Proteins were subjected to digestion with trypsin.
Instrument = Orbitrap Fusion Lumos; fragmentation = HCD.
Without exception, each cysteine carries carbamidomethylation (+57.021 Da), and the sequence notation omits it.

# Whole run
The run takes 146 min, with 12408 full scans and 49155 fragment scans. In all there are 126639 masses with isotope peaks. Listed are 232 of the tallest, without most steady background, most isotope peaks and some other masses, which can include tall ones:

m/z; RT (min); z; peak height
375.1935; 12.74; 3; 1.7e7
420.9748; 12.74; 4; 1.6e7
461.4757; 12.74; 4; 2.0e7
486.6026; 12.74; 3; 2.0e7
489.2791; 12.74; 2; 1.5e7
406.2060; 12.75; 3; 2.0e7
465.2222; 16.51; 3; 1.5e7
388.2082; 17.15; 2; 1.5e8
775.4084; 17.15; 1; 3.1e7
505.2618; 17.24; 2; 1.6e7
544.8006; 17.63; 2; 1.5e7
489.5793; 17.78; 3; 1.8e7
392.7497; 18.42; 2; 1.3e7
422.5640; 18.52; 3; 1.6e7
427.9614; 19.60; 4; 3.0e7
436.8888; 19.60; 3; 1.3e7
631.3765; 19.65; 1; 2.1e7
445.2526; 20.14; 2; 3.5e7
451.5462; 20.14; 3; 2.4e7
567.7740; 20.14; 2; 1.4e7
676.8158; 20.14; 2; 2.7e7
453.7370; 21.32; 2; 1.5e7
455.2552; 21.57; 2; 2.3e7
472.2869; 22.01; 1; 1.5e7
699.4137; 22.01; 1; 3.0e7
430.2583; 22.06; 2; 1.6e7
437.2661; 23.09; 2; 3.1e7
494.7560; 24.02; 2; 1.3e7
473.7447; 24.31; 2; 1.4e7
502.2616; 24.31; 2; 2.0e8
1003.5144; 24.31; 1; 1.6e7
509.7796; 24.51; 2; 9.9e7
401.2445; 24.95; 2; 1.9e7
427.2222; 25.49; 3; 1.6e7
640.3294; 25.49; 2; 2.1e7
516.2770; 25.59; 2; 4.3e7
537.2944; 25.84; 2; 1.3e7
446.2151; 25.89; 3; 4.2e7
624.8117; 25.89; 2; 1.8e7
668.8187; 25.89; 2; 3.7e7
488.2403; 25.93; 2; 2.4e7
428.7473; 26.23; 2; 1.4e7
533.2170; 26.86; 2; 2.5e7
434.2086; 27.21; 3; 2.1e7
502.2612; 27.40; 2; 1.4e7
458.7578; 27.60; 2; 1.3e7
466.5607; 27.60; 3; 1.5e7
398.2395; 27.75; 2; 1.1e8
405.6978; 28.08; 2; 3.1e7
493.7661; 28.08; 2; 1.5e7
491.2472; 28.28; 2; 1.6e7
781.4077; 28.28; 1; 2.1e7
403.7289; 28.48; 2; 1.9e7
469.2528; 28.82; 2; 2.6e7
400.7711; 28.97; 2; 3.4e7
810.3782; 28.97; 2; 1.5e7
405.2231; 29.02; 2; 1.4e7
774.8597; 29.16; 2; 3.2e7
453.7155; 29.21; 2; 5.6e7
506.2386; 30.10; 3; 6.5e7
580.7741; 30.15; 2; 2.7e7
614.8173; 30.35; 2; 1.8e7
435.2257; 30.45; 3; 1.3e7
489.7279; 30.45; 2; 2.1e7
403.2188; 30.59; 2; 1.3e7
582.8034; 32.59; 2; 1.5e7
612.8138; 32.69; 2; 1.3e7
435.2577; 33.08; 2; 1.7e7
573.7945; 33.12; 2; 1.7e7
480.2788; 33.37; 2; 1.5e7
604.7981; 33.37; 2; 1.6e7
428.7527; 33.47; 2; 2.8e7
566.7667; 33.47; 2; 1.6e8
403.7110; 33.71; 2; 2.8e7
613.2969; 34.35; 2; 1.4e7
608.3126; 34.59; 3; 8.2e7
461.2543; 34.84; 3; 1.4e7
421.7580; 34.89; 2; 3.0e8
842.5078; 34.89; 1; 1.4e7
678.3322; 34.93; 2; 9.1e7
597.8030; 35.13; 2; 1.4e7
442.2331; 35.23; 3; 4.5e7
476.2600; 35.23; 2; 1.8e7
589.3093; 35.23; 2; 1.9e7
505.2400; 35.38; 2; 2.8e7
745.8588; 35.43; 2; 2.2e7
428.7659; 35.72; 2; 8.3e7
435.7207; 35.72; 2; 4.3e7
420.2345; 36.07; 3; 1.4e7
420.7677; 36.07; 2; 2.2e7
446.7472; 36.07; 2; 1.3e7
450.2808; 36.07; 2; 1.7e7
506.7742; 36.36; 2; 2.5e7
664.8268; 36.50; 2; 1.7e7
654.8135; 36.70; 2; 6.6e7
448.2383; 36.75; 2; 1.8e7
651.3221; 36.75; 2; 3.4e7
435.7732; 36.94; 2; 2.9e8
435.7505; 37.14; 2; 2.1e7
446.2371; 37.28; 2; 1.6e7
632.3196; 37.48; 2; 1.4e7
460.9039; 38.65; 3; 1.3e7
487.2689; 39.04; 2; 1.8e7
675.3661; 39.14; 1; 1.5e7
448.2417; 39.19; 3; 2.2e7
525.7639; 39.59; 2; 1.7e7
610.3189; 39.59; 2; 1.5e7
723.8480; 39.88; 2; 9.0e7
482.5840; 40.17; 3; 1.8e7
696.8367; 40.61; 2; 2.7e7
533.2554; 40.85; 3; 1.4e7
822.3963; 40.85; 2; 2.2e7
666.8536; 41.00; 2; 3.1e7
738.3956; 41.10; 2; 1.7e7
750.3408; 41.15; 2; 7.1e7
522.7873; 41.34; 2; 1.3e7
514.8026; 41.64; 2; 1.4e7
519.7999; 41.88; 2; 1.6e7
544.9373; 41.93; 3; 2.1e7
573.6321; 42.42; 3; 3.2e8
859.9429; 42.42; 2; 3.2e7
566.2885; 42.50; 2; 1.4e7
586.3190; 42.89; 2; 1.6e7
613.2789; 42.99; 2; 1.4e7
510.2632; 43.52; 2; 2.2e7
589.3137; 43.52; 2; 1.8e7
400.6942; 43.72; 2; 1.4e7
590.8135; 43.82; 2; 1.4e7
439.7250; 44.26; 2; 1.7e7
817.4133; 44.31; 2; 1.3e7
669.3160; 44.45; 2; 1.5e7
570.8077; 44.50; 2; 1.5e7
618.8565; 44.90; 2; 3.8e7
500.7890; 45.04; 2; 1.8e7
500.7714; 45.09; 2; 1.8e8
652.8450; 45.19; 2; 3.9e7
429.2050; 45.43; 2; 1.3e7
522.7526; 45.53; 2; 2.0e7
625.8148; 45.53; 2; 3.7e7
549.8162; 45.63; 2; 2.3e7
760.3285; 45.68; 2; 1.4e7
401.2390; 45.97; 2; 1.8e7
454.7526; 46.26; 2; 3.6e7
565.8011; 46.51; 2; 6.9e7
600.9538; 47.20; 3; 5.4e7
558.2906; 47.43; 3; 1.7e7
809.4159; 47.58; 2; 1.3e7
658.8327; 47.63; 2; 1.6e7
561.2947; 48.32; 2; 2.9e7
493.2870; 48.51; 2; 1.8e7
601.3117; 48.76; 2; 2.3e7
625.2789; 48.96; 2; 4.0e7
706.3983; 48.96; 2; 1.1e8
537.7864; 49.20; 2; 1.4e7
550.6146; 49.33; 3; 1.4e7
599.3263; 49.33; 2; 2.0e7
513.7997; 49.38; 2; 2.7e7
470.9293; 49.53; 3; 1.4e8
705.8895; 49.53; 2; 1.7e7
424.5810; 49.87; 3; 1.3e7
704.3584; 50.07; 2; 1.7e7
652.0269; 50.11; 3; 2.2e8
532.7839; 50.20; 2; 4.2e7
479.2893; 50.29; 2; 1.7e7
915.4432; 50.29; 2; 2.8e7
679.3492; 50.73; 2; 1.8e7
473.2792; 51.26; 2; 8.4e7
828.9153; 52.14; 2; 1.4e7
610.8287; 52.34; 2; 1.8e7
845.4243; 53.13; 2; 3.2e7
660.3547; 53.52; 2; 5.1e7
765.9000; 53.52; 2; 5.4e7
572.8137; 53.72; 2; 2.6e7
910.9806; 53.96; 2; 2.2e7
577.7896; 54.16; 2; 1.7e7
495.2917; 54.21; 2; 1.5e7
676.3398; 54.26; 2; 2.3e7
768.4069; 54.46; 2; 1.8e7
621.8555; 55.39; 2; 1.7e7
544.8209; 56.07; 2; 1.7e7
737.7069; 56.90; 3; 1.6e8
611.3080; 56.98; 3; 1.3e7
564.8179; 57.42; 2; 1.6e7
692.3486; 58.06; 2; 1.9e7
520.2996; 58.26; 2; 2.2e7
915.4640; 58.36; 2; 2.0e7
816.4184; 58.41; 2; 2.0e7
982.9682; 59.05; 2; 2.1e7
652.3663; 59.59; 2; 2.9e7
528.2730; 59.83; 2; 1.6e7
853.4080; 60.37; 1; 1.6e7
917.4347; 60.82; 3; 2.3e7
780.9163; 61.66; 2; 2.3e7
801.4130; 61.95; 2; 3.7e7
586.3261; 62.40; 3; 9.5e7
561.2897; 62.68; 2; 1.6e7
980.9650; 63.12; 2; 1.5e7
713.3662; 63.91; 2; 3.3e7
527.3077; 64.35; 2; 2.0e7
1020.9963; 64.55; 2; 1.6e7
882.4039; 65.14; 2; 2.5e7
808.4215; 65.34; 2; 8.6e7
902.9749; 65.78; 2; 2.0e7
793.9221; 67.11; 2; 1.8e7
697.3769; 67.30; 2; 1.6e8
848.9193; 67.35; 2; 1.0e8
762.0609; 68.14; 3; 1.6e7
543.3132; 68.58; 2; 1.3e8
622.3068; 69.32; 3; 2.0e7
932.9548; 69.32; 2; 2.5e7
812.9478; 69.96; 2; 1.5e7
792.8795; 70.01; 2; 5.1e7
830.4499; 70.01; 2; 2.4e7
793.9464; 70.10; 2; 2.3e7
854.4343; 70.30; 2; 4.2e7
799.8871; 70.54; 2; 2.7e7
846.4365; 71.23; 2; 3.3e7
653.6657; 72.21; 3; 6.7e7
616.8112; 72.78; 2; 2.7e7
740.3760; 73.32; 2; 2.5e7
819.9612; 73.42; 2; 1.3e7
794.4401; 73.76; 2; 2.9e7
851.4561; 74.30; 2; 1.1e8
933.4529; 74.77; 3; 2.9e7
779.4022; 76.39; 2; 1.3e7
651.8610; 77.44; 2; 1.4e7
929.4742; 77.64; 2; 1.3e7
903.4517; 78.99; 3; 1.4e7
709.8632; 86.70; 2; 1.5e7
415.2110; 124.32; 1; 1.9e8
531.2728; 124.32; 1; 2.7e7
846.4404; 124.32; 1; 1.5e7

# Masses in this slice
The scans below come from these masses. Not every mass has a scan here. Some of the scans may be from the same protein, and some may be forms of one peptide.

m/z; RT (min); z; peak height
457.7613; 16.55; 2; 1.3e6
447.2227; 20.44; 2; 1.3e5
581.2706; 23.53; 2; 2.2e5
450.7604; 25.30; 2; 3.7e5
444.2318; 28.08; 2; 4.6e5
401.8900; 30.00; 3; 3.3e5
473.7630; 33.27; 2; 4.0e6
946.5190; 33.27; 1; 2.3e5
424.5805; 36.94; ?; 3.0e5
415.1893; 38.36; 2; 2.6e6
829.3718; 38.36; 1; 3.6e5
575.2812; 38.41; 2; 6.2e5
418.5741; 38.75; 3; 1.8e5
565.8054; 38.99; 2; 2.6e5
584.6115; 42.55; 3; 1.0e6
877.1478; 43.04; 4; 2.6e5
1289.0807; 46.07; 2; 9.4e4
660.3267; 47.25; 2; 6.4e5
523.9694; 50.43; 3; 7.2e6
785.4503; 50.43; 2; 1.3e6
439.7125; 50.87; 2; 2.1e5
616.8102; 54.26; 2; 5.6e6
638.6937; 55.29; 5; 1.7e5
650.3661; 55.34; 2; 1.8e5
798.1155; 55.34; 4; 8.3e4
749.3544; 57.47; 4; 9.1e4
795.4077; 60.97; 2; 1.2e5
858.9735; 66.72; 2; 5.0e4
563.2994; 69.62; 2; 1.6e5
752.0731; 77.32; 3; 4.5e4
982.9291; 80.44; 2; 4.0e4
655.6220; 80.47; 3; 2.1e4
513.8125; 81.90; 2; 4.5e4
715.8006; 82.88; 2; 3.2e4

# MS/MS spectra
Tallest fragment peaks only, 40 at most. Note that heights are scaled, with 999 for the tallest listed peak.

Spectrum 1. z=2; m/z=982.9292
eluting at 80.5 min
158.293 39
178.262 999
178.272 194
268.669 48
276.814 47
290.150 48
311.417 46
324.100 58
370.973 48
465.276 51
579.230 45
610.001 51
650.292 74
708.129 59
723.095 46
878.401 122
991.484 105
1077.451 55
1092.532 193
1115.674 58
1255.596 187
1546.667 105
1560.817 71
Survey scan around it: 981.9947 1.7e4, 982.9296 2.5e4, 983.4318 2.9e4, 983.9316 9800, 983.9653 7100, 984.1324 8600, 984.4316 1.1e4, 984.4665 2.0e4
Ranked matches:
1. AAFECMYTLLDSCLDR | 99%
Source protein: Cullin associated and neddylation dissociated 1 (CAND1, A0A096MU71, Papio anubis)
Peak assignments: y5 (650.292), y7 (878.401), y8 (991.484), y9 (1092.532), y10 (1255.596), y12 (1546.667), b3 (290.150)

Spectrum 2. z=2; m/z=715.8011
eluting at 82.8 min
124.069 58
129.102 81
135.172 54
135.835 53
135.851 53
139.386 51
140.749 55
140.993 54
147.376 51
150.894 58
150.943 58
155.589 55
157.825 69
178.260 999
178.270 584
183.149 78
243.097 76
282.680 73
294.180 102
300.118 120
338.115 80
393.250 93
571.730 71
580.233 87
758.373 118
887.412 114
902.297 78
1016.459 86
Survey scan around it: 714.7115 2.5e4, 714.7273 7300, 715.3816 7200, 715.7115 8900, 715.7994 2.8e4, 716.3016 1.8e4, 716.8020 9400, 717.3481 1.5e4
Ranked matches:
1. CECSQCGRVFK | 60%
Source protein: C2H2-type domain-containing protein (A0A096NES4, Papio anubis), if the peptide is right
Peak assignments: y2 (294.180), y3 (393.250), y1-H2O (129.102)

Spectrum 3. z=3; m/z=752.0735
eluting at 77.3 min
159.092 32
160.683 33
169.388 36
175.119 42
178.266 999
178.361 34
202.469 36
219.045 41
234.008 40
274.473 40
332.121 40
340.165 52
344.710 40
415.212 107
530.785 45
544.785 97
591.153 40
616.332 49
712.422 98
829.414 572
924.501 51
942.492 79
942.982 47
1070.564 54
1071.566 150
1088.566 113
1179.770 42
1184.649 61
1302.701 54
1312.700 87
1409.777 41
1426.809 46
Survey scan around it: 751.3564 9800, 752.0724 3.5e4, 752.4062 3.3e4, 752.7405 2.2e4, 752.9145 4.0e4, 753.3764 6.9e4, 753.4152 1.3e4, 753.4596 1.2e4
Ranked matches:
1. KEDLILPDFLQLPTQGPSSR | 90%
Source protein: Regulator of G-protein signaling 14 (RGS14, A0A2I3LS07, Papio anubis)
Peak assignments: y1 (175.119), y8 (829.414), y8(2+) (415.212), y9 (942.492), y10 (1070.564), b6 (712.422), b8 (924.501), b9 (1071.566), b10 (1184.649), b11 (1312.700)

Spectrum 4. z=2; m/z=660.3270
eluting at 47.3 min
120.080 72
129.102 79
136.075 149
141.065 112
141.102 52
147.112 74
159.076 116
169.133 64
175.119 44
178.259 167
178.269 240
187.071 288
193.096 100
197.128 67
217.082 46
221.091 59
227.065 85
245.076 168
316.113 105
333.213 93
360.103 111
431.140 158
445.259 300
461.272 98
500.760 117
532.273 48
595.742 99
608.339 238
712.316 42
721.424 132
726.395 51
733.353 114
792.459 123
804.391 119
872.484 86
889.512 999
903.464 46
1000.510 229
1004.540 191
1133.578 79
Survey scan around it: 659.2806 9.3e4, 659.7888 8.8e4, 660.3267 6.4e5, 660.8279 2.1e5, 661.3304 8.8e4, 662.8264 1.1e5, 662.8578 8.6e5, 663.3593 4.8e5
Ranked matches:
1. ADEDPALFQSVK | 99%
Source protein: Phosphatidylinositol transfer protein beta isoform (PITPNB, A0A096NRH3, Papio anubis)
Peak assignments: y1 (147.112), y3 (333.213), y4 (461.272), y5 (608.339), y6 (721.424), y7 (792.459), y8 (889.512), y8(2+) (445.259), y9 (1004.540), y10 (1133.578), b2 (187.071), b3 (316.113), b4 (431.140), b7 (712.316), y1-H2O (129.102), y8-NH3 (872.484), a2 (159.076), int(DE-CO) (217.082), int(DE-H2O) (227.065), int(DE) (245.076), int(DED) (360.103), imm(F) (120.080)

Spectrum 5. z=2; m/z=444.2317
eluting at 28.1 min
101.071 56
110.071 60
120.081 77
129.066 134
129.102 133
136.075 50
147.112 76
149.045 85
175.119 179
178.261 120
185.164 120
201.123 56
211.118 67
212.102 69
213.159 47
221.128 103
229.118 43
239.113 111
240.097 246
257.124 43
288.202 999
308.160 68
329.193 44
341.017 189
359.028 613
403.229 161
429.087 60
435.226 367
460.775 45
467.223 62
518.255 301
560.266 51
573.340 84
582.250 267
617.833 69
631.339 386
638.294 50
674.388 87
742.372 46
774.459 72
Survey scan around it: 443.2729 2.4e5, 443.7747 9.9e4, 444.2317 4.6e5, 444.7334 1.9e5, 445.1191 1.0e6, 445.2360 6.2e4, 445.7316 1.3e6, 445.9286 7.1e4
Ranked matches:
1. QQLDDLR | 99%
Source protein: RUN and FYVE domain containing 3 (A0A2I3NCK7, Papio anubis)
Peak assignments: y1 (175.119), y2 (288.202), y3 (403.229), y4 (518.255), y5 (631.339), b2 (257.124), y6-NH3 (742.372), b2-H2O (239.113), b2-NH3 (240.097), b4-H2O (467.223), b5-H2O (582.250), a1 (101.071), parent-H2O(2+) (435.226), int(LD-CO) (201.123), int(LD) (229.118)

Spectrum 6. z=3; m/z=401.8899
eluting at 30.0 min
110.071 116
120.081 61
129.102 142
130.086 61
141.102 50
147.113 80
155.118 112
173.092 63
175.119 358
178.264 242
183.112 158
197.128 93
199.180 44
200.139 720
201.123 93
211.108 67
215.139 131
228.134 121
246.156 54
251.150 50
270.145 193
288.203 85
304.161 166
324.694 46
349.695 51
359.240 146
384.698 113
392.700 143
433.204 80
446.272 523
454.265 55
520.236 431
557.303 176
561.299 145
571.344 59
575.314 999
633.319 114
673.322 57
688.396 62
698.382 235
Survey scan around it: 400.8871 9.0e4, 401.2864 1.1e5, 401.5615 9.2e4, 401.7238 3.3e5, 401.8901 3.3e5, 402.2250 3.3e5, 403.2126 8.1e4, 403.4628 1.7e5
Ranked matches:
1. EKLTVLSEER | 98%
Source protein: Spectrin alpha chain, non-erythrocytic 1 (SPTAN1, A0A2I3M9C3, Papio anubis)
Peak assignments: y1 (175.119), y2 (304.161), y3 (433.204), y4 (520.236), y5 (633.319), b5 (571.344), b4-H2O (454.265)

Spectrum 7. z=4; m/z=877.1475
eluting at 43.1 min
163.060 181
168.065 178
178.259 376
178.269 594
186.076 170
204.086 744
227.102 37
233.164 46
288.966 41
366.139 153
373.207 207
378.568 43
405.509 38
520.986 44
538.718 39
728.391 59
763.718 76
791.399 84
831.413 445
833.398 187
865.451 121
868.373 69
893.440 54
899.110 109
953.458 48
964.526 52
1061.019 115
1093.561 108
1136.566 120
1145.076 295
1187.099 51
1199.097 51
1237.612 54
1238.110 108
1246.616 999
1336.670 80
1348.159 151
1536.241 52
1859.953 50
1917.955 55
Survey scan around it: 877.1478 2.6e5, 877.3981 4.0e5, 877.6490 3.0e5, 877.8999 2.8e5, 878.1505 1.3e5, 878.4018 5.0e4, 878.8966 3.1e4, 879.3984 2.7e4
Ranked matches:
1. IFDKN[Glycan:HexNAc2Hex5]STFGSVEVHNLQPEK | 90%
Source protein: ADP-ribosyl cyclase/cyclic ADP-ribose hydrolase 1 (CD38, A0A8I5R0M0, Papio anubis)
Peak assignments: y3 (373.207), y6 (728.391), y7 (865.451), y8 (964.526), y9 (1093.561), y12 (1336.670), y16(2+) (893.440), a2 (233.164), ox HexNAc-2H2O (168.065), ox HexNAc-H2O (186.076), ox HexNAc (204.086), ox HexHexNAc (366.139), Y0(3+) (763.718), Y1(3+) (831.413), Y2(3+) (899.110), Y0(2+) (1145.076), Y1(2+) (1246.616), Y2(2+) (1348.159), int(PE) (227.102)

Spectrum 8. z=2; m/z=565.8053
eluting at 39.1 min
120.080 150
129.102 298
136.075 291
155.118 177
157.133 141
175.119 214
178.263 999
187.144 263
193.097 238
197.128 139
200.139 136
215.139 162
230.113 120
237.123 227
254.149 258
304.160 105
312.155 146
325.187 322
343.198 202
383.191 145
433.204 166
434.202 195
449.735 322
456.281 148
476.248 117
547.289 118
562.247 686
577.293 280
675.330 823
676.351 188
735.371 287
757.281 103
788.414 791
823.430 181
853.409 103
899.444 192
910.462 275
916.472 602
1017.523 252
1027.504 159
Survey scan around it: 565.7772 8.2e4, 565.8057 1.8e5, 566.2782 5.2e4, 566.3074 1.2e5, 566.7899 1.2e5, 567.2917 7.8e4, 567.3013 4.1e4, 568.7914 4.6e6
Ranked matches:
1. LTQLLEEER | 99%
Source protein: Shootin-1 (SHTN1, A0A096NTV1, Papio anubis)
Peak assignments: y1 (175.119), y2 (304.160), y3 (433.204), y4 (562.247), y5 (675.330), y6 (788.414), y7 (916.472), y8 (1017.523), b2 (215.139), b3 (343.198), b4 (456.281), y7-NH3 (899.444), y7-H2O(2+) (449.735), b2-H2O (197.128), b3-H2O (325.187), a2 (187.144), int(TQ) (230.113)
Probably mixed in: GYSFVTTAER, 2+, precursor 565.78. Ions: y4 (476.248), y5 (577.293), y7 (823.430), y8 (910.462)

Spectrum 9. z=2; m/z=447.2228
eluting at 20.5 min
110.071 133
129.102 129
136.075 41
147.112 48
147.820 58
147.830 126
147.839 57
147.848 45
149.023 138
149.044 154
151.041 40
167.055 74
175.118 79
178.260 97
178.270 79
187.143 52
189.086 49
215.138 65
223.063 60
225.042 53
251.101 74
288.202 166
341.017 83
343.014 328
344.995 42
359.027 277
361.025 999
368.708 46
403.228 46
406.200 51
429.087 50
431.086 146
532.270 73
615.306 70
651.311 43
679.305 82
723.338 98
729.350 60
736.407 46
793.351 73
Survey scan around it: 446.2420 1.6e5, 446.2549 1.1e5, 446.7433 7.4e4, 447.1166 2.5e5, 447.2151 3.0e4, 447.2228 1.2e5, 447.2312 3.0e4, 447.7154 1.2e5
Ranked matches:
1. LTM[Oxidation]EDIR | 90%
Source protein: Phosphatidylinositol transfer protein beta isoform (PITPNB, A0A096NRH3, Papio anubis)
Peak assignments: y1 (175.118), y2 (288.202), y3 (403.228), y4 (532.270), y5 (679.305), b2 (215.138), y5-CH4SO (615.306), a2 (187.143)

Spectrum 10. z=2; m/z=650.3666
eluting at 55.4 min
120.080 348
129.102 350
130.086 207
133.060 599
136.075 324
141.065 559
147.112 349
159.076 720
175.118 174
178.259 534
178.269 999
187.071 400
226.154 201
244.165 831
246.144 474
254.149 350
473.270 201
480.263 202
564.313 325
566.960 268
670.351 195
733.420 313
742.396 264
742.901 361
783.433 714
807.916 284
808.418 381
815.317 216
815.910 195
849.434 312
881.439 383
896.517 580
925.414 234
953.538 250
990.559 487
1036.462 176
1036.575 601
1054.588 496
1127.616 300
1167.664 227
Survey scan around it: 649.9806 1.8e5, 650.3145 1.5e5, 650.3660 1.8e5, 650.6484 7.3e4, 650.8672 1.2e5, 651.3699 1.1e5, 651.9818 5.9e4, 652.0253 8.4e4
Ranked matches:
1. KQNLGELIGTLN | 99%
Source protein: Triosephosphate isomerase (A0A096NGJ9, Papio anubis)
Peak assignments: y1 (133.060), y2 (246.144), b6 (670.351), b7 (783.433), b8 (896.517), b9 (953.538), b10 (1054.588), b11 (1167.664), y7-NH3 (742.396), b10-H2O (1036.575)

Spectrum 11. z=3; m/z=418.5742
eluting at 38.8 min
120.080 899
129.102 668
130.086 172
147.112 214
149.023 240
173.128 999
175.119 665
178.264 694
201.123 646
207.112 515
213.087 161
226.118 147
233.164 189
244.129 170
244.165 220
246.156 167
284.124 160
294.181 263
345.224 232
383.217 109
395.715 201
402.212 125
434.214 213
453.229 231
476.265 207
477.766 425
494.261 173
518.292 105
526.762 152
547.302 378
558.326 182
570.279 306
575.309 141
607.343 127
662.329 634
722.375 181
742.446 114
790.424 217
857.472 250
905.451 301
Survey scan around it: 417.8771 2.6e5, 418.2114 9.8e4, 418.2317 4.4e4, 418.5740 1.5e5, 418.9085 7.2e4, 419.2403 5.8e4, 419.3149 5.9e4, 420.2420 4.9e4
Ranked matches:
1. SLVPDALEGKPK | 99%
Source protein: Serine racemase (SRR, A0A096P2C1, Papio anubis)
Peak assignments: y1 (147.112), y2 (244.165), y5 (558.326), y7 (742.446), y8 (857.472), y9(2+) (477.766), b2 (201.123), y1-H2O (129.102), y1-NH3 (130.086), y10-H2O(2+) (518.292), b5-H2O (494.261), a2 (173.128), int(PDA) (284.124)

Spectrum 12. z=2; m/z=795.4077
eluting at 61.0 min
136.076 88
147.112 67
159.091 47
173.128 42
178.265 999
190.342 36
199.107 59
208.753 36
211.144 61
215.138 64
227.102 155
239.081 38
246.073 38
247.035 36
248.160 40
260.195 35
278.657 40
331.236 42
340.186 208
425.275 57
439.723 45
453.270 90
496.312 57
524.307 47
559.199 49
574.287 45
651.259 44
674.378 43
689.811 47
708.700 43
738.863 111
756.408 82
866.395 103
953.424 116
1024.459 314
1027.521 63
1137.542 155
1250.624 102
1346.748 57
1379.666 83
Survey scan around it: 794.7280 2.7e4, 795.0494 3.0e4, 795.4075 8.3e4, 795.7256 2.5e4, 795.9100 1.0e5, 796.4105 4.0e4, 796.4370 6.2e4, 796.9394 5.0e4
Ranked matches:
1. IPELLASGTVDDMTK | 99%
Source protein: Serpin family B member 1 (SERPINB1, A0A2I3MTL8, Papio anubis)
Peak assignments: y1 (147.112), y2 (248.160), y8 (866.395), y9 (953.424), y10 (1024.459), y11 (1137.542), y12 (1250.624), y13 (1379.666), y14(2+) (738.863), b2 (211.144), b3 (340.186), b4 (453.270), a4 (425.275), int(PELLA) (524.307)

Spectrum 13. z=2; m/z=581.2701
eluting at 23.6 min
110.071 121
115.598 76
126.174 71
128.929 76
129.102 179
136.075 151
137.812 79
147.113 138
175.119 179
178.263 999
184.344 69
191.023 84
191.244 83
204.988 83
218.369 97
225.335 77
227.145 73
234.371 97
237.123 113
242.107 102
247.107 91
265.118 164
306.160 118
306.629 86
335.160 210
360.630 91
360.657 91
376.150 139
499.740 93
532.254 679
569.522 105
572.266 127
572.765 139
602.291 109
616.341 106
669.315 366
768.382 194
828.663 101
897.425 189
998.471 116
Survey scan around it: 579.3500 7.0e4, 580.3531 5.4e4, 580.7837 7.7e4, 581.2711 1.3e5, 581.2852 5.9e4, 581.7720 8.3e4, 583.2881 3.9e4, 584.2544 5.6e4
Ranked matches:
1. YTEVHPEMR | 99%
Source protein: ADP-ribosyl cyclase/cyclic ADP-ribose hydrolase 1 (CD38, A0A8I5R0M0, Papio anubis)
Peak assignments: y1 (175.119), y2 (306.160), y4 (532.254), y5 (669.315), y5(2+) (335.160), y6 (768.382), y7 (897.425), y8 (998.471), y8(2+) (499.740), b2 (265.118), b2-H2O (247.107), b3-H2O (376.150), a2 (237.123), parent-H2O(2+) (572.266), imm(H) (110.071), imm(Y) (136.075), parent-H2O(2+) M+1 (572.765)

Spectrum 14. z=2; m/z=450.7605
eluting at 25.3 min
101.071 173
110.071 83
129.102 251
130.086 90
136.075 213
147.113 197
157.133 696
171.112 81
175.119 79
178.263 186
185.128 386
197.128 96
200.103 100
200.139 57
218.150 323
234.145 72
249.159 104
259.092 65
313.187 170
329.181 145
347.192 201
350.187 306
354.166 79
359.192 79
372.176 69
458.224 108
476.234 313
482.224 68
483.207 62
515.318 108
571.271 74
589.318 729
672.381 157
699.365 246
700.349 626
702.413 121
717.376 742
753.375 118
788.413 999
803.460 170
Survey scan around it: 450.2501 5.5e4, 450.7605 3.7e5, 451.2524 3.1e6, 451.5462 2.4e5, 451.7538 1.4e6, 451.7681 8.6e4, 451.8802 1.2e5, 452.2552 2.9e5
Ranked matches:
1. PTNIQLSK | 80%
Source protein: Spectrin alpha chain, non-erythrocytic 1 (SPTAN1, A0A2I3M9C3, Papio anubis), if the peptide is right
Peak assignments: y1 (147.113), y2 (234.145), y6 (702.413), y7 (803.460), y1-H2O (129.102), y1-NH3 (130.086), a2 (171.112), imm(Q) (101.071)

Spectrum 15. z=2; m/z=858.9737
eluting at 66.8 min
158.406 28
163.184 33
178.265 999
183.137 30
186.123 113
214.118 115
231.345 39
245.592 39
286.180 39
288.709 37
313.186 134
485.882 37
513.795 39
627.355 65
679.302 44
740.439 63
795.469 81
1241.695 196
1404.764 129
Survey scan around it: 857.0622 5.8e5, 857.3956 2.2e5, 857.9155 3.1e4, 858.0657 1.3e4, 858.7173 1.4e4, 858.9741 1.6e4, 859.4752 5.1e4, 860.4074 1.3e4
Ranked matches:
1. NVVYPLYQLGGPQLR | 90%
Source protein: Large ribosomal subunit protein uL23m (A0A2I3LQT2, Papio anubis)
Peak assignments: y6 (627.355), y7 (740.439), y11 (1241.695), y12 (1404.764), b2 (214.118), b3 (313.186), a2 (186.123)

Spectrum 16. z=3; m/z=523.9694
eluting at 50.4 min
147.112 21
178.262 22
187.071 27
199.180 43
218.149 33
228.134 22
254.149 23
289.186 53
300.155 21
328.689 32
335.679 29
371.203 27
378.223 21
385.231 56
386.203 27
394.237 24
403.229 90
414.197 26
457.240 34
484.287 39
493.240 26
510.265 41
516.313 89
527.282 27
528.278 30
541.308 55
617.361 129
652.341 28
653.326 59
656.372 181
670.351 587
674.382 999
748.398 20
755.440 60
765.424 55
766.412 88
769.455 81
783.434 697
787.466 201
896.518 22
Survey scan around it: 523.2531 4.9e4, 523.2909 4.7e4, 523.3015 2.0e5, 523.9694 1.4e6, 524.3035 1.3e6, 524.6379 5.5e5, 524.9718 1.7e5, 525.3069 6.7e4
Relative to scan 10, the neutral mass is about 270.17 Da heavier. Shared peaks include that scan's b6, b7 and b8. Moved by the same mass: scan 10's y1 to 403.229 (y4 here), y2 to 516.313 (y5 here).
Ranked matches:
1. KQNLGELIGTLNAAK | 99%
Source protein: Triosephosphate isomerase (A0A096NGJ9, Papio anubis)
Peak assignments: y1 (147.112), y2 (218.149), y3 (289.186), y4 (403.229), y5 (516.313), y6 (617.361), y7 (674.382), y8 (787.466), y8(2+) (394.237), b3 (371.203), b4 (484.287), b5 (541.308), b6 (670.351), b6(2+) (335.679), b7 (783.434), b8 (896.518), y4-NH3 (386.203), y7-H2O (656.372), y7-H2O(2+) (328.689), y8-H2O (769.455), y8-H2O(2+) (385.231), b6-H2O (652.341), b6-NH3 (653.326), b7-H2O (765.424), b7-NH3 (766.412), a7 (755.440), int(GE) (187.071), int(NL) (228.134), int(LGE) (300.155), int(NLGE) (414.197)

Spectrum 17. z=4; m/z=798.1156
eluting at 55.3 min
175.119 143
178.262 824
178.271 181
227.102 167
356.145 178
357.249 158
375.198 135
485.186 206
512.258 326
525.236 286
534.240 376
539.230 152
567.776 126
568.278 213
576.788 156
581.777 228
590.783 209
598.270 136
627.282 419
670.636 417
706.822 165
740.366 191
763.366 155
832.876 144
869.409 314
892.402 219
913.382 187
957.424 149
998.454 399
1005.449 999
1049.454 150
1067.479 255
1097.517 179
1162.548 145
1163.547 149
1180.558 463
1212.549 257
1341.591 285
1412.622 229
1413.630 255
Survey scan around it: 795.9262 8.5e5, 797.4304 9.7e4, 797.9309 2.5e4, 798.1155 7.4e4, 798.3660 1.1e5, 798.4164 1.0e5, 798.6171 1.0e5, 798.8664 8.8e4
Ranked matches:
1. EAGHGTQKEEIPEEELAEDVEEIDHAER | 99%
Source protein: Calcium-transporting ATPase (ATP2B1, A0A096MLH9, Papio anubis)
Peak assignments: y1 (175.119), y3 (375.198), y4 (512.258), y5 (627.282), y6 (740.366), y7 (869.409), y8 (998.454), y9 (1097.517), y10 (1212.549), y11 (1341.591), y12 (1412.622), y12(2+) (706.822), y13(2+) (763.366), y15(2+) (892.402), y17(2+) (1005.449), y17(3+) (670.636), b10 (1067.479), b10(2+) (534.240), b11 (1180.558), b11(2+) (590.783), b15(2+) (832.876), y10-NH3(2+) (598.270), b10-H2O (1049.454), b10-H2O(2+) (525.236), b11-H2O (1162.548), b11-H2O(2+) (581.777), int(PE) (227.102), int(PEE) (356.145), int(PEEE) (485.186), b11-H2O M+1 (1163.547), y12 M+1 (1413.630)

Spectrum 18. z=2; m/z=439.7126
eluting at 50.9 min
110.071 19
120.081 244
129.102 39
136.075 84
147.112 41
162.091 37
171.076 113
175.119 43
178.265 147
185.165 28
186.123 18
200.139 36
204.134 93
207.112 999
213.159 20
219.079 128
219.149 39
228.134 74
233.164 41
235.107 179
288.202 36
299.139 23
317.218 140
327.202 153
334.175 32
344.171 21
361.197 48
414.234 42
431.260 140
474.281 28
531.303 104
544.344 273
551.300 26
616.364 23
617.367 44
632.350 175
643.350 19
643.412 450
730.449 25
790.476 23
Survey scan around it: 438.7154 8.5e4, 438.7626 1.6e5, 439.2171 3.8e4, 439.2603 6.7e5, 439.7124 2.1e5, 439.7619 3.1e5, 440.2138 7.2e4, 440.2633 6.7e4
Ranked matches:
1. DMTGIWR | 90%
Source protein: Chloride intracellular channel protein (CLIC4, A0A096NDH5, Papio anubis)
Peak assignments: y1 (175.119), y2 (361.197), y3 (474.281), y4 (531.303), y5 (632.350), y2-NH3 (344.171), a2 (219.079)
Probably mixed in: SFVLNLGK, 2+, precursor 439.26. Ions: y1 (147.112), y2 (204.134), b2 (235.107), y3 (317.218), b3 (334.175), y4 (431.260), y5 (544.344), y6 (643.412), y7 (790.476)

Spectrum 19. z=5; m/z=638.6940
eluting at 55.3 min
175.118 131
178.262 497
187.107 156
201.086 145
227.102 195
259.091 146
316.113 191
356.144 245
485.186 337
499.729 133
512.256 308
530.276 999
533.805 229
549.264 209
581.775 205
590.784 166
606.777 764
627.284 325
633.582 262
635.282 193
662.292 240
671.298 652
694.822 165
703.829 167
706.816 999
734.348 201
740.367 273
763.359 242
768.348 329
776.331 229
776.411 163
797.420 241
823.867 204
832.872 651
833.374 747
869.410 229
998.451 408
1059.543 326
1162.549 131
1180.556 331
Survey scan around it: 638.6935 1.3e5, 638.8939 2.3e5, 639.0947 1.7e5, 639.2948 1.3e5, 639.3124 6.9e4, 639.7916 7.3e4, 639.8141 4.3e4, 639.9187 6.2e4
The same neutral mass as scan 17, at another charge and at about the same time. Recurring here: that scan's y1, y4, y5, y6, y7, y8, y12(2+) and y13(2+).
Ranked matches:
1. EAGHGTQKEEIPEEELAEDVEEIDHAER | 99%
Source protein: Calcium-transporting ATPase (ATP2B1, A0A096MLH9, Papio anubis)
Peak assignments: y1 (175.118), y4 (512.256), y5 (627.284), y6 (740.367), y7 (869.410), y8 (998.451), y8(2+) (499.729), y9(2+) (549.264), y10(2+) (606.777), y11(2+) (671.298), y12(2+) (706.816), y13(2+) (763.359), b2 (201.086), b11 (1180.556), b11(2+) (590.784), b13(2+) (703.829), b14(2+) (768.348), b15(2+) (832.872), y11-H2O(2+) (662.292), b11-H2O (1162.549), b11-H2O(2+) (581.775), b13-H2O(2+) (694.822), b15-H2O(2+) (823.867), parent-NH3(5+) (635.282), int(PE) (227.102), int(EE) (259.091), int(AED) (316.113), int(PEE) (356.144), int(PEEE) (485.186), b15(2+) M+1 (833.374)

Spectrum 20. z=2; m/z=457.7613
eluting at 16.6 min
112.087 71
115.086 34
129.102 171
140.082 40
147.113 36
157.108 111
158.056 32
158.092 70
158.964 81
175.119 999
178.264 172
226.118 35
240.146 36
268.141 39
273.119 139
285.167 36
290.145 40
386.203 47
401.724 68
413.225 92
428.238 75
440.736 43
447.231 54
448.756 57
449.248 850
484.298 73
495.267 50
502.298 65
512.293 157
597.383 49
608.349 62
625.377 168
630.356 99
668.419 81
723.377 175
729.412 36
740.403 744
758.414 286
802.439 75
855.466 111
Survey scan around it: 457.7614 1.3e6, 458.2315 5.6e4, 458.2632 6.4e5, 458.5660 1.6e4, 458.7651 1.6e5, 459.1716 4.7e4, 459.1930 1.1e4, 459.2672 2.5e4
Ranked matches:
1. RQQVLDR | 99%
Source protein: Spectrin alpha chain, non-erythrocytic 1 (SPTAN1, A0A2I3M9C3, Papio anubis)
Peak assignments: y1 (175.119), y2 (290.145), y4 (502.298), y5 (630.356), y6 (758.414), b2 (285.167), b3 (413.225), b4 (512.293), b5 (625.377), b6 (740.403), y1-H2O (157.108), y1-NH3 (158.092), y2-NH3 (273.119), y3-NH3 (386.203), b2-NH3 (268.141), b4-NH3 (495.267), b5-NH3 (608.349), b6-NH3 (723.377), a4 (484.298), a5 (597.383), parent-H2O(2+) (448.756), parent-NH3(2+) (449.248), imm(R-NH3) (112.087)

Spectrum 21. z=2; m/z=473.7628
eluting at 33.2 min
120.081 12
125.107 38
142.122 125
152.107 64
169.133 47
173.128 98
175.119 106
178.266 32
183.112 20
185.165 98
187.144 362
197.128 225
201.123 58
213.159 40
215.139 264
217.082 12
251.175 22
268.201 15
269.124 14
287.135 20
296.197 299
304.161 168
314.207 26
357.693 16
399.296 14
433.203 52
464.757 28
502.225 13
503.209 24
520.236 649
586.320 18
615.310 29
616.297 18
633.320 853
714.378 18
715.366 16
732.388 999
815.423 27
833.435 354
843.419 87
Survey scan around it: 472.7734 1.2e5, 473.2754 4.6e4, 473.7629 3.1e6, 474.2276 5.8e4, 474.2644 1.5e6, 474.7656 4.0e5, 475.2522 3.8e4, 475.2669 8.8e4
Against scan 6, the neutral mass is about 257.14 Da lighter. Recurring here: scan 6's y1, y2, y3, y4 and y5. Moved by the same mass: scan 6's b5 to 314.207 (b3 here).
Ranked matches:
1. LTVLSEER | 99%
Source protein: Spectrin alpha chain, non-erythrocytic 1 (SPTAN1, A0A2I3M9C3, Papio anubis)
Peak assignments: y1 (175.119), y2 (304.161), y3 (433.203), y4 (520.236), y5 (633.320), y6 (732.388), y7 (833.435), b2 (215.139), b3 (314.207), y2-NH3 (287.135), y4-H2O (502.225), y4-NH3 (503.209), y5-H2O (615.310), y5-NH3 (616.297), y6-H2O (714.378), y6-NH3 (715.366), y6-H2O(2+) (357.693), y7-H2O (815.423), b2-H2O (197.128), b3-H2O (296.197), a2 (187.144), parent-H2O(2+) (464.757), int(TV-CO) (173.128), int(TV-H2O) (183.112), int(VL-CO) (185.165), int(TV) (201.123), int(VL) (213.159), int(SE) (217.082)

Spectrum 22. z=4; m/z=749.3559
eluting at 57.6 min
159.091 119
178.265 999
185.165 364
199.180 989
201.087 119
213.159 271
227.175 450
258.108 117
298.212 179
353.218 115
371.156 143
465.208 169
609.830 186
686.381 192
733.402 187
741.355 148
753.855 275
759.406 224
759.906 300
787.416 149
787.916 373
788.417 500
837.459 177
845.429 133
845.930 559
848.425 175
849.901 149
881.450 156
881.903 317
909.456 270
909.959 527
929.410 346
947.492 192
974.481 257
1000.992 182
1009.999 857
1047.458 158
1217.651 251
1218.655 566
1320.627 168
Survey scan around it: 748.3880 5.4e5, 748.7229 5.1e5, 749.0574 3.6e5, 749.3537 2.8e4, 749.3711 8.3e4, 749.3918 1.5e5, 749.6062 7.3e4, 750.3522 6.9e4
Ranked matches:
1. KFPVFNPATEEELCQVEEGDKADVDK | 60%
Source protein: aldehyde dehydrogenase (NAD(+)) (ALDH1A1, A0A096P1S4, Papio anubis), if the peptide is right
Peak assignments: y18(2+) (1047.458), b6 (733.402), b17(2+) (1009.999), b17-H2O(2+) (1000.992)

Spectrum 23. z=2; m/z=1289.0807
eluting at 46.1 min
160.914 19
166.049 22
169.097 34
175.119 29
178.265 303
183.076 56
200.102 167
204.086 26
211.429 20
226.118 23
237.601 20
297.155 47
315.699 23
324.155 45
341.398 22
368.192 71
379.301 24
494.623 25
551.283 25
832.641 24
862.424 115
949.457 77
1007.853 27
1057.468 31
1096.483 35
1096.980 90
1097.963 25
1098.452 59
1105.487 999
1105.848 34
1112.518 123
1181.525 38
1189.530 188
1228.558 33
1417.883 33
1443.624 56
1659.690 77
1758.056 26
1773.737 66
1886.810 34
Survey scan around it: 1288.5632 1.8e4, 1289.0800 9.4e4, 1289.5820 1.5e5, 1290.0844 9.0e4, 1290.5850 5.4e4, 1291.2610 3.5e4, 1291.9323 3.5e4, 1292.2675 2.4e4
Ranked matches:
1. AQPAPPELNSESEDYSPSSSETVR | 90%
Source protein: Serine/threonine-protein kinase DCLK1 (DCLK1, A0A2I3MD97, Papio anubis)
Peak assignments: y1 (175.119), y8 (862.424), y9 (949.457), y10 (1112.518), y13 (1443.624), y15 (1659.690), y16 (1773.737), y17 (1886.810), y20(2+) (1105.487), y22(2+) (1189.530), b2 (200.102), b3 (297.155), b4 (368.192), y20-H2O(2+) (1096.483), y20-NH3(2+) (1096.980), b2-NH3 (183.076), int(PA) (169.097), int(QP) (226.118), int(PPE) (324.155), int(PPELN) (551.283)

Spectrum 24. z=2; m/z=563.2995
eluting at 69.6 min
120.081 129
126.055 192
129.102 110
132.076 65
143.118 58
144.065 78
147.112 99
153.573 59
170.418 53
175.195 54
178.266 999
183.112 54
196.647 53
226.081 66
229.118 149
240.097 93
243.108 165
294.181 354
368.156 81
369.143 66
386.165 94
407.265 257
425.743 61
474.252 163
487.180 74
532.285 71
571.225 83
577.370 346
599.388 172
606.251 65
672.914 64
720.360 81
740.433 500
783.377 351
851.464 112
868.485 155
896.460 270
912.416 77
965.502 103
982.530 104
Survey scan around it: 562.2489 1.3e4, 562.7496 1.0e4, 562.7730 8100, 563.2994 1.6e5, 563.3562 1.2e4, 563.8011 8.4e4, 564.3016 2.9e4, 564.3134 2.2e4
Ranked matches:
1. [Acetyl]-TNQYGILFK | 99%
Source protein: Superkiller complex protein 8 (SKIC8, A0A2I3NBN6, Papio anubis)
Peak assignments: y1 (147.112), y2 (294.181), y3 (407.265), y5 (577.370), y6 (740.433), y7 (868.485), y8 (982.530), b1 (144.065), b3 (386.165), b5 (606.251), y1-H2O (129.102), y7-NH3 (851.464), y8-NH3 (965.502), b2-H2O (240.097), b3-H2O (368.156), b3-NH3 (369.143), int(NQ) (243.108), imm(F) (120.081)

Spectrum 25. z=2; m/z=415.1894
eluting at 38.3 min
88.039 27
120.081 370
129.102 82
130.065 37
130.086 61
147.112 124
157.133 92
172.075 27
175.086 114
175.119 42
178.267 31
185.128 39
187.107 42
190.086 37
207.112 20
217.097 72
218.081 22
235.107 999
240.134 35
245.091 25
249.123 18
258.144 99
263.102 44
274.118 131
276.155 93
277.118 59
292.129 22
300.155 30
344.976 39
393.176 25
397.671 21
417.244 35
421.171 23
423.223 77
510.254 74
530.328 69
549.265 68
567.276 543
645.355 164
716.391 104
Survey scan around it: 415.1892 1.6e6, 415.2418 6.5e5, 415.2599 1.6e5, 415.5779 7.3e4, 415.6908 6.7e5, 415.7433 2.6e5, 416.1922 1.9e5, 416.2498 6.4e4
Ranked matches:
1. DFGSFEK | 99%
Source protein: Superoxide dismutase (SOD2, A0A096MTR8, Papio anubis)
Peak assignments: y1 (147.112), y2 (276.155), y3 (423.223), y4 (510.254), y5 (567.276), b2 (263.102), y1-H2O (129.102), y1-NH3 (130.086), y2-H2O (258.144), y5-H2O (549.265), b2-H2O (245.091), a1 (88.039), a2 (235.107), a3 (292.129), int(FE-CO) (249.123), int(FE) (277.118), int(GSFE) (421.171), imm(F) (120.081)

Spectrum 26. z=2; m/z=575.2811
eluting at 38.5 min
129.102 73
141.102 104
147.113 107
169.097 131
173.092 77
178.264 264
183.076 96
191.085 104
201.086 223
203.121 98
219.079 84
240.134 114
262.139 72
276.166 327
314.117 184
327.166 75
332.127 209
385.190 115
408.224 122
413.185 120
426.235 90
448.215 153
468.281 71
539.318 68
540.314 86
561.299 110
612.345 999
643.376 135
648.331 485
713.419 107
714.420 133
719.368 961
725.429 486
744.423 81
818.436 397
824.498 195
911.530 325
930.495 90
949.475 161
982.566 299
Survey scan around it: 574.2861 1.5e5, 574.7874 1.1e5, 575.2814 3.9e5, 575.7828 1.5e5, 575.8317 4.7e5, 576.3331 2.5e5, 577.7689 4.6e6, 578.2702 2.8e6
Ranked matches:
1. EAMVASLGDTR | 99%
Source protein: Adenylate kinase isoenzyme 5 (AK5, A0A096N7X5, Papio anubis)
Peak assignments: y2 (276.166), y4 (448.215), y5 (561.299), y6 (648.331), y7 (719.368), y8 (818.436), y9 (949.475), b2 (201.086), b3 (332.127), b2-H2O (183.076), b3-H2O (314.117), b4-H2O (413.185), a2 (173.092)
Probably mixed in: APASVLPAATPR, 2+, precursor 575.83. Ions: b2 (169.097), b3 (240.134), b4 (327.166), b5 (426.235), b6 (539.318), y6 (612.345), y7 (725.429), y8 (824.498), y9 (911.530), y10 (982.566)

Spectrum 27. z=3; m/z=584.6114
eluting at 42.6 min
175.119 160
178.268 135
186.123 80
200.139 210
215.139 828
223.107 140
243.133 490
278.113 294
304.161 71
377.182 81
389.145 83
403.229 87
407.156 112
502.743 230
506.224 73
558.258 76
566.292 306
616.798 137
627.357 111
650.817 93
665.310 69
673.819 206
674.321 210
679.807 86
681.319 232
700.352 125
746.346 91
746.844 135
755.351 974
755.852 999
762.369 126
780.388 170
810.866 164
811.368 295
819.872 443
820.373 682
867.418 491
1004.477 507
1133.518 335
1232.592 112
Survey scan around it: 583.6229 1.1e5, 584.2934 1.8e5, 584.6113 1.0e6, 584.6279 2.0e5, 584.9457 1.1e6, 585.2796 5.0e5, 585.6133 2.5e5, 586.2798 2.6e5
Ranked matches:
1. IEYNVEHSVDYVER | 99%
Source protein: Syntaxin-1B (STX1B, A0A096NHX1, Papio anubis)
Peak assignments: y1 (175.119), y2 (304.161), y3 (403.229), y4 (566.292), y5 (681.319), y6 (780.388), y7 (867.418), y8 (1004.477), y8(2+) (502.743), y9 (1133.518), y10 (1232.592), y10(2+) (616.798), y11(2+) (673.819), y12(2+) (755.351), y13(2+) (819.872), b2 (243.133), y9-H2O(2+) (558.258), y11-NH3(2+) (665.310), y12-H2O(2+) (746.346), y12-NH3(2+) (746.844), y13-H2O(2+) (810.866), a2 (215.139), int(YN) (278.113), int(YNV) (377.182), int(EYN-H2O) (389.145), int(EYN) (407.156), int(EYNV) (506.224), y11(2+) M+1 (674.321), y12(2+) M+1 (755.852), y13-H2O(2+) M+1 (811.368), y13(2+) M+1 (820.373)

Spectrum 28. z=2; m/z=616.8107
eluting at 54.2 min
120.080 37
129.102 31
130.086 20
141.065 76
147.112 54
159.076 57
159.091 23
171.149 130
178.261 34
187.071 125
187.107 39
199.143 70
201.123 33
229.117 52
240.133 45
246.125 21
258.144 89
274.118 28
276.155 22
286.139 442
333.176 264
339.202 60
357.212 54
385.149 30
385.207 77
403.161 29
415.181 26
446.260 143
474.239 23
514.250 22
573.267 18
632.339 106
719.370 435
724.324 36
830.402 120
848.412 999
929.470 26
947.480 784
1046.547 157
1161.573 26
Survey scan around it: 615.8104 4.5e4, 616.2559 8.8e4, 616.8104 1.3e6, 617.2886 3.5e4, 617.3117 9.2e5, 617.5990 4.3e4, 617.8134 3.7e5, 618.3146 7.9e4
Ranked matches:
1. ADVVESWIGEK | 99%
Source protein: Spectrin alpha chain, non-erythrocytic 1 (SPTAN1, A0A2I3M9C3, Papio anubis)
Peak assignments: y1 (147.112), y2 (276.155), y3 (333.176), y4 (446.260), y5 (632.339), y6 (719.370), y7 (848.412), y8 (947.480), y8(2+) (474.239), y9 (1046.547), y10 (1161.573), b2 (187.071), b3 (286.139), b4 (385.207), b5 (514.250), y1-H2O (129.102), y1-NH3 (130.086), y7-H2O (830.402), y8-H2O (929.470), a2 (159.076), a3 (258.144), a4 (357.212), int(VV-CO) (171.149), int(VV) (199.143), int(VE-CO) (201.123), int(VE) (229.117), int(SW) (274.118), int(ESW-H2O) (385.149), int(ESW) (403.161), imm(W) (159.091)

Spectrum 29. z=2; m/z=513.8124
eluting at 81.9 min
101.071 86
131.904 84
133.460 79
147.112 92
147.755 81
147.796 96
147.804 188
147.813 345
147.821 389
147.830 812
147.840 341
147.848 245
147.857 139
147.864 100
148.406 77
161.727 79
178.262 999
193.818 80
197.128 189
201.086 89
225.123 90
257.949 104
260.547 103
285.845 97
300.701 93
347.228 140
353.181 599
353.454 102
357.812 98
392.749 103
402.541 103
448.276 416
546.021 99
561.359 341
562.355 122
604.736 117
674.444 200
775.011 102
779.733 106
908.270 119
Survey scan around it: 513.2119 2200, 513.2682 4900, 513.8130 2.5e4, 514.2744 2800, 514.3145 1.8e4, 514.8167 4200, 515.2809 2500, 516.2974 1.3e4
Ranked matches:
1. [Gln->pyro-Glu]-QLQLITSLK | 99%
Source protein: Shootin-1 (SHTN1, A0A096NTV1, Papio anubis)
Peak assignments: y1 (147.112), y3 (347.228), y4 (448.276), y5 (561.359), y6 (674.444), b2 (225.123), b3 (353.181), y7-H2O(2+) (392.749), a2 (197.128), imm(Q) (101.071)

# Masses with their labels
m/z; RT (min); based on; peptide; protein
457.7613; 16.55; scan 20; RQQVLDR; SPTAN1
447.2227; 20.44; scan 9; LTM[Oxidation]EDIR; PITPNB
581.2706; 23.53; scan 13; YTEVHPEMR; CD38
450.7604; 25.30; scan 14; PTNIQLSK (uncertain); SPTAN1, if the peptide is right
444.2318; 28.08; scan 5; QQLDDLR; RUN and FYVE domain containing 3 (A0A2I3NCK7)
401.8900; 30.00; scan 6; EKLTVLSEER; SPTAN1
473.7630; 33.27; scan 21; LTVLSEER; SPTAN1
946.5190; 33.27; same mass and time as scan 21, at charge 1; LTVLSEER; SPTAN1
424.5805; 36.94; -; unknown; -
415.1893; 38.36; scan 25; DFGSFEK; SOD2
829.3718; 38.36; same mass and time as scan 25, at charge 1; DFGSFEK; SOD2
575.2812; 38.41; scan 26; EAMVASLGDTR; AK5
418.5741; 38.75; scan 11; SLVPDALEGKPK; SRR
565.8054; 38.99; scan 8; LTQLLEEER; SHTN1
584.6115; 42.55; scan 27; IEYNVEHSVDYVER; STX1B
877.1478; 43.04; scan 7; IFDKN[Glycan:HexNAc2Hex5]STFGSVEVHNLQPEK; CD38
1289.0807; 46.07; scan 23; AQPAPPELNSESEDYSPSSSETVR; DCLK1
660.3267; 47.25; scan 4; ADEDPALFQSVK; PITPNB
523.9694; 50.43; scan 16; KQNLGELIGTLNAAK; Triosephosphate isomerase (A0A096NGJ9)
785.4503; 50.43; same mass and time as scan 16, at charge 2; KQNLGELIGTLNAAK; Triosephosphate isomerase (A0A096NGJ9)
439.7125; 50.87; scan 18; DMTGIWR; CLIC4
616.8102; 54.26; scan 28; ADVVESWIGEK; SPTAN1
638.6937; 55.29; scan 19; EAGHGTQKEEIPEEELAEDVEEIDHAER; ATP2B1
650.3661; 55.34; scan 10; KQNLGELIGTLN; Triosephosphate isomerase (A0A096NGJ9)
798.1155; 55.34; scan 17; EAGHGTQKEEIPEEELAEDVEEIDHAER; ATP2B1
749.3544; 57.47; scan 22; KFPVFNPATEEELCQVEEGDKADVDK (uncertain); ALDH1A1, if the peptide is right
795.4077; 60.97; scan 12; IPELLASGTVDDMTK; SERPINB1
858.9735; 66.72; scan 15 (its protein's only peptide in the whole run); NVVYPLYQLGGPQLR; Large ribosomal subunit protein uL23m (A0A2I3LQT2) (rests on one peptide)
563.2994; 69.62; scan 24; [Acetyl]-TNQYGILFK; SKIC8
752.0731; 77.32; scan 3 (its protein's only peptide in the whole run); KEDLILPDFLQLPTQGPSSR; RGS14 (rests on one peptide)
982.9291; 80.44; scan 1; AAFECMYTLLDSCLDR; CAND1
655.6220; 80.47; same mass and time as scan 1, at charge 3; AAFECMYTLLDSCLDR; CAND1
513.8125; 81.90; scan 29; [Gln->pyro-Glu]-QLQLITSLK; SHTN1
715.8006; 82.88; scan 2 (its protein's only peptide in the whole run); CECSQCGRVFK (uncertain); C2H2-type domain-containing protein (A0A096NES4), if the peptide is right (rests on one peptide)

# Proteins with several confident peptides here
- Scans 4 and 9: 2 peptides of Phosphatidylinositol transfer protein beta isoform (PITPNB, A0A096NRH3, Papio anubis). These scans cover residues 158-169 and 240-246 of its 273 residues.
- Scans 6, 20, 21 and 28: 4 peptides of Spectrin alpha chain, non-erythrocytic 1 (SPTAN1, A0A2I3M9C3, Papio anubis). These scans cover residues 155-161, 576-585 and 2126-2136 of its 2613 residues. Scan 14 may belong here too.
- Scans 7 and 13: 2 peptides of ADP-ribosyl cyclase/cyclic ADP-ribose hydrolase 1 (CD38, A0A8I5R0M0, Papio anubis). These scans cover residues 71-79 and 216-235 of its 301 residues.
- Scans 8 and 29: 2 peptides of Shootin-1 (SHTN1, A0A096NTV1, Papio anubis). These scans cover residues 9-17 and 272-280 of its 631 residues.
- Scans 10 and 16: 2 peptides of Triosephosphate isomerase (A0A096NGJ9, Papio anubis). These scans cover residues 56-70 of its 286 residues.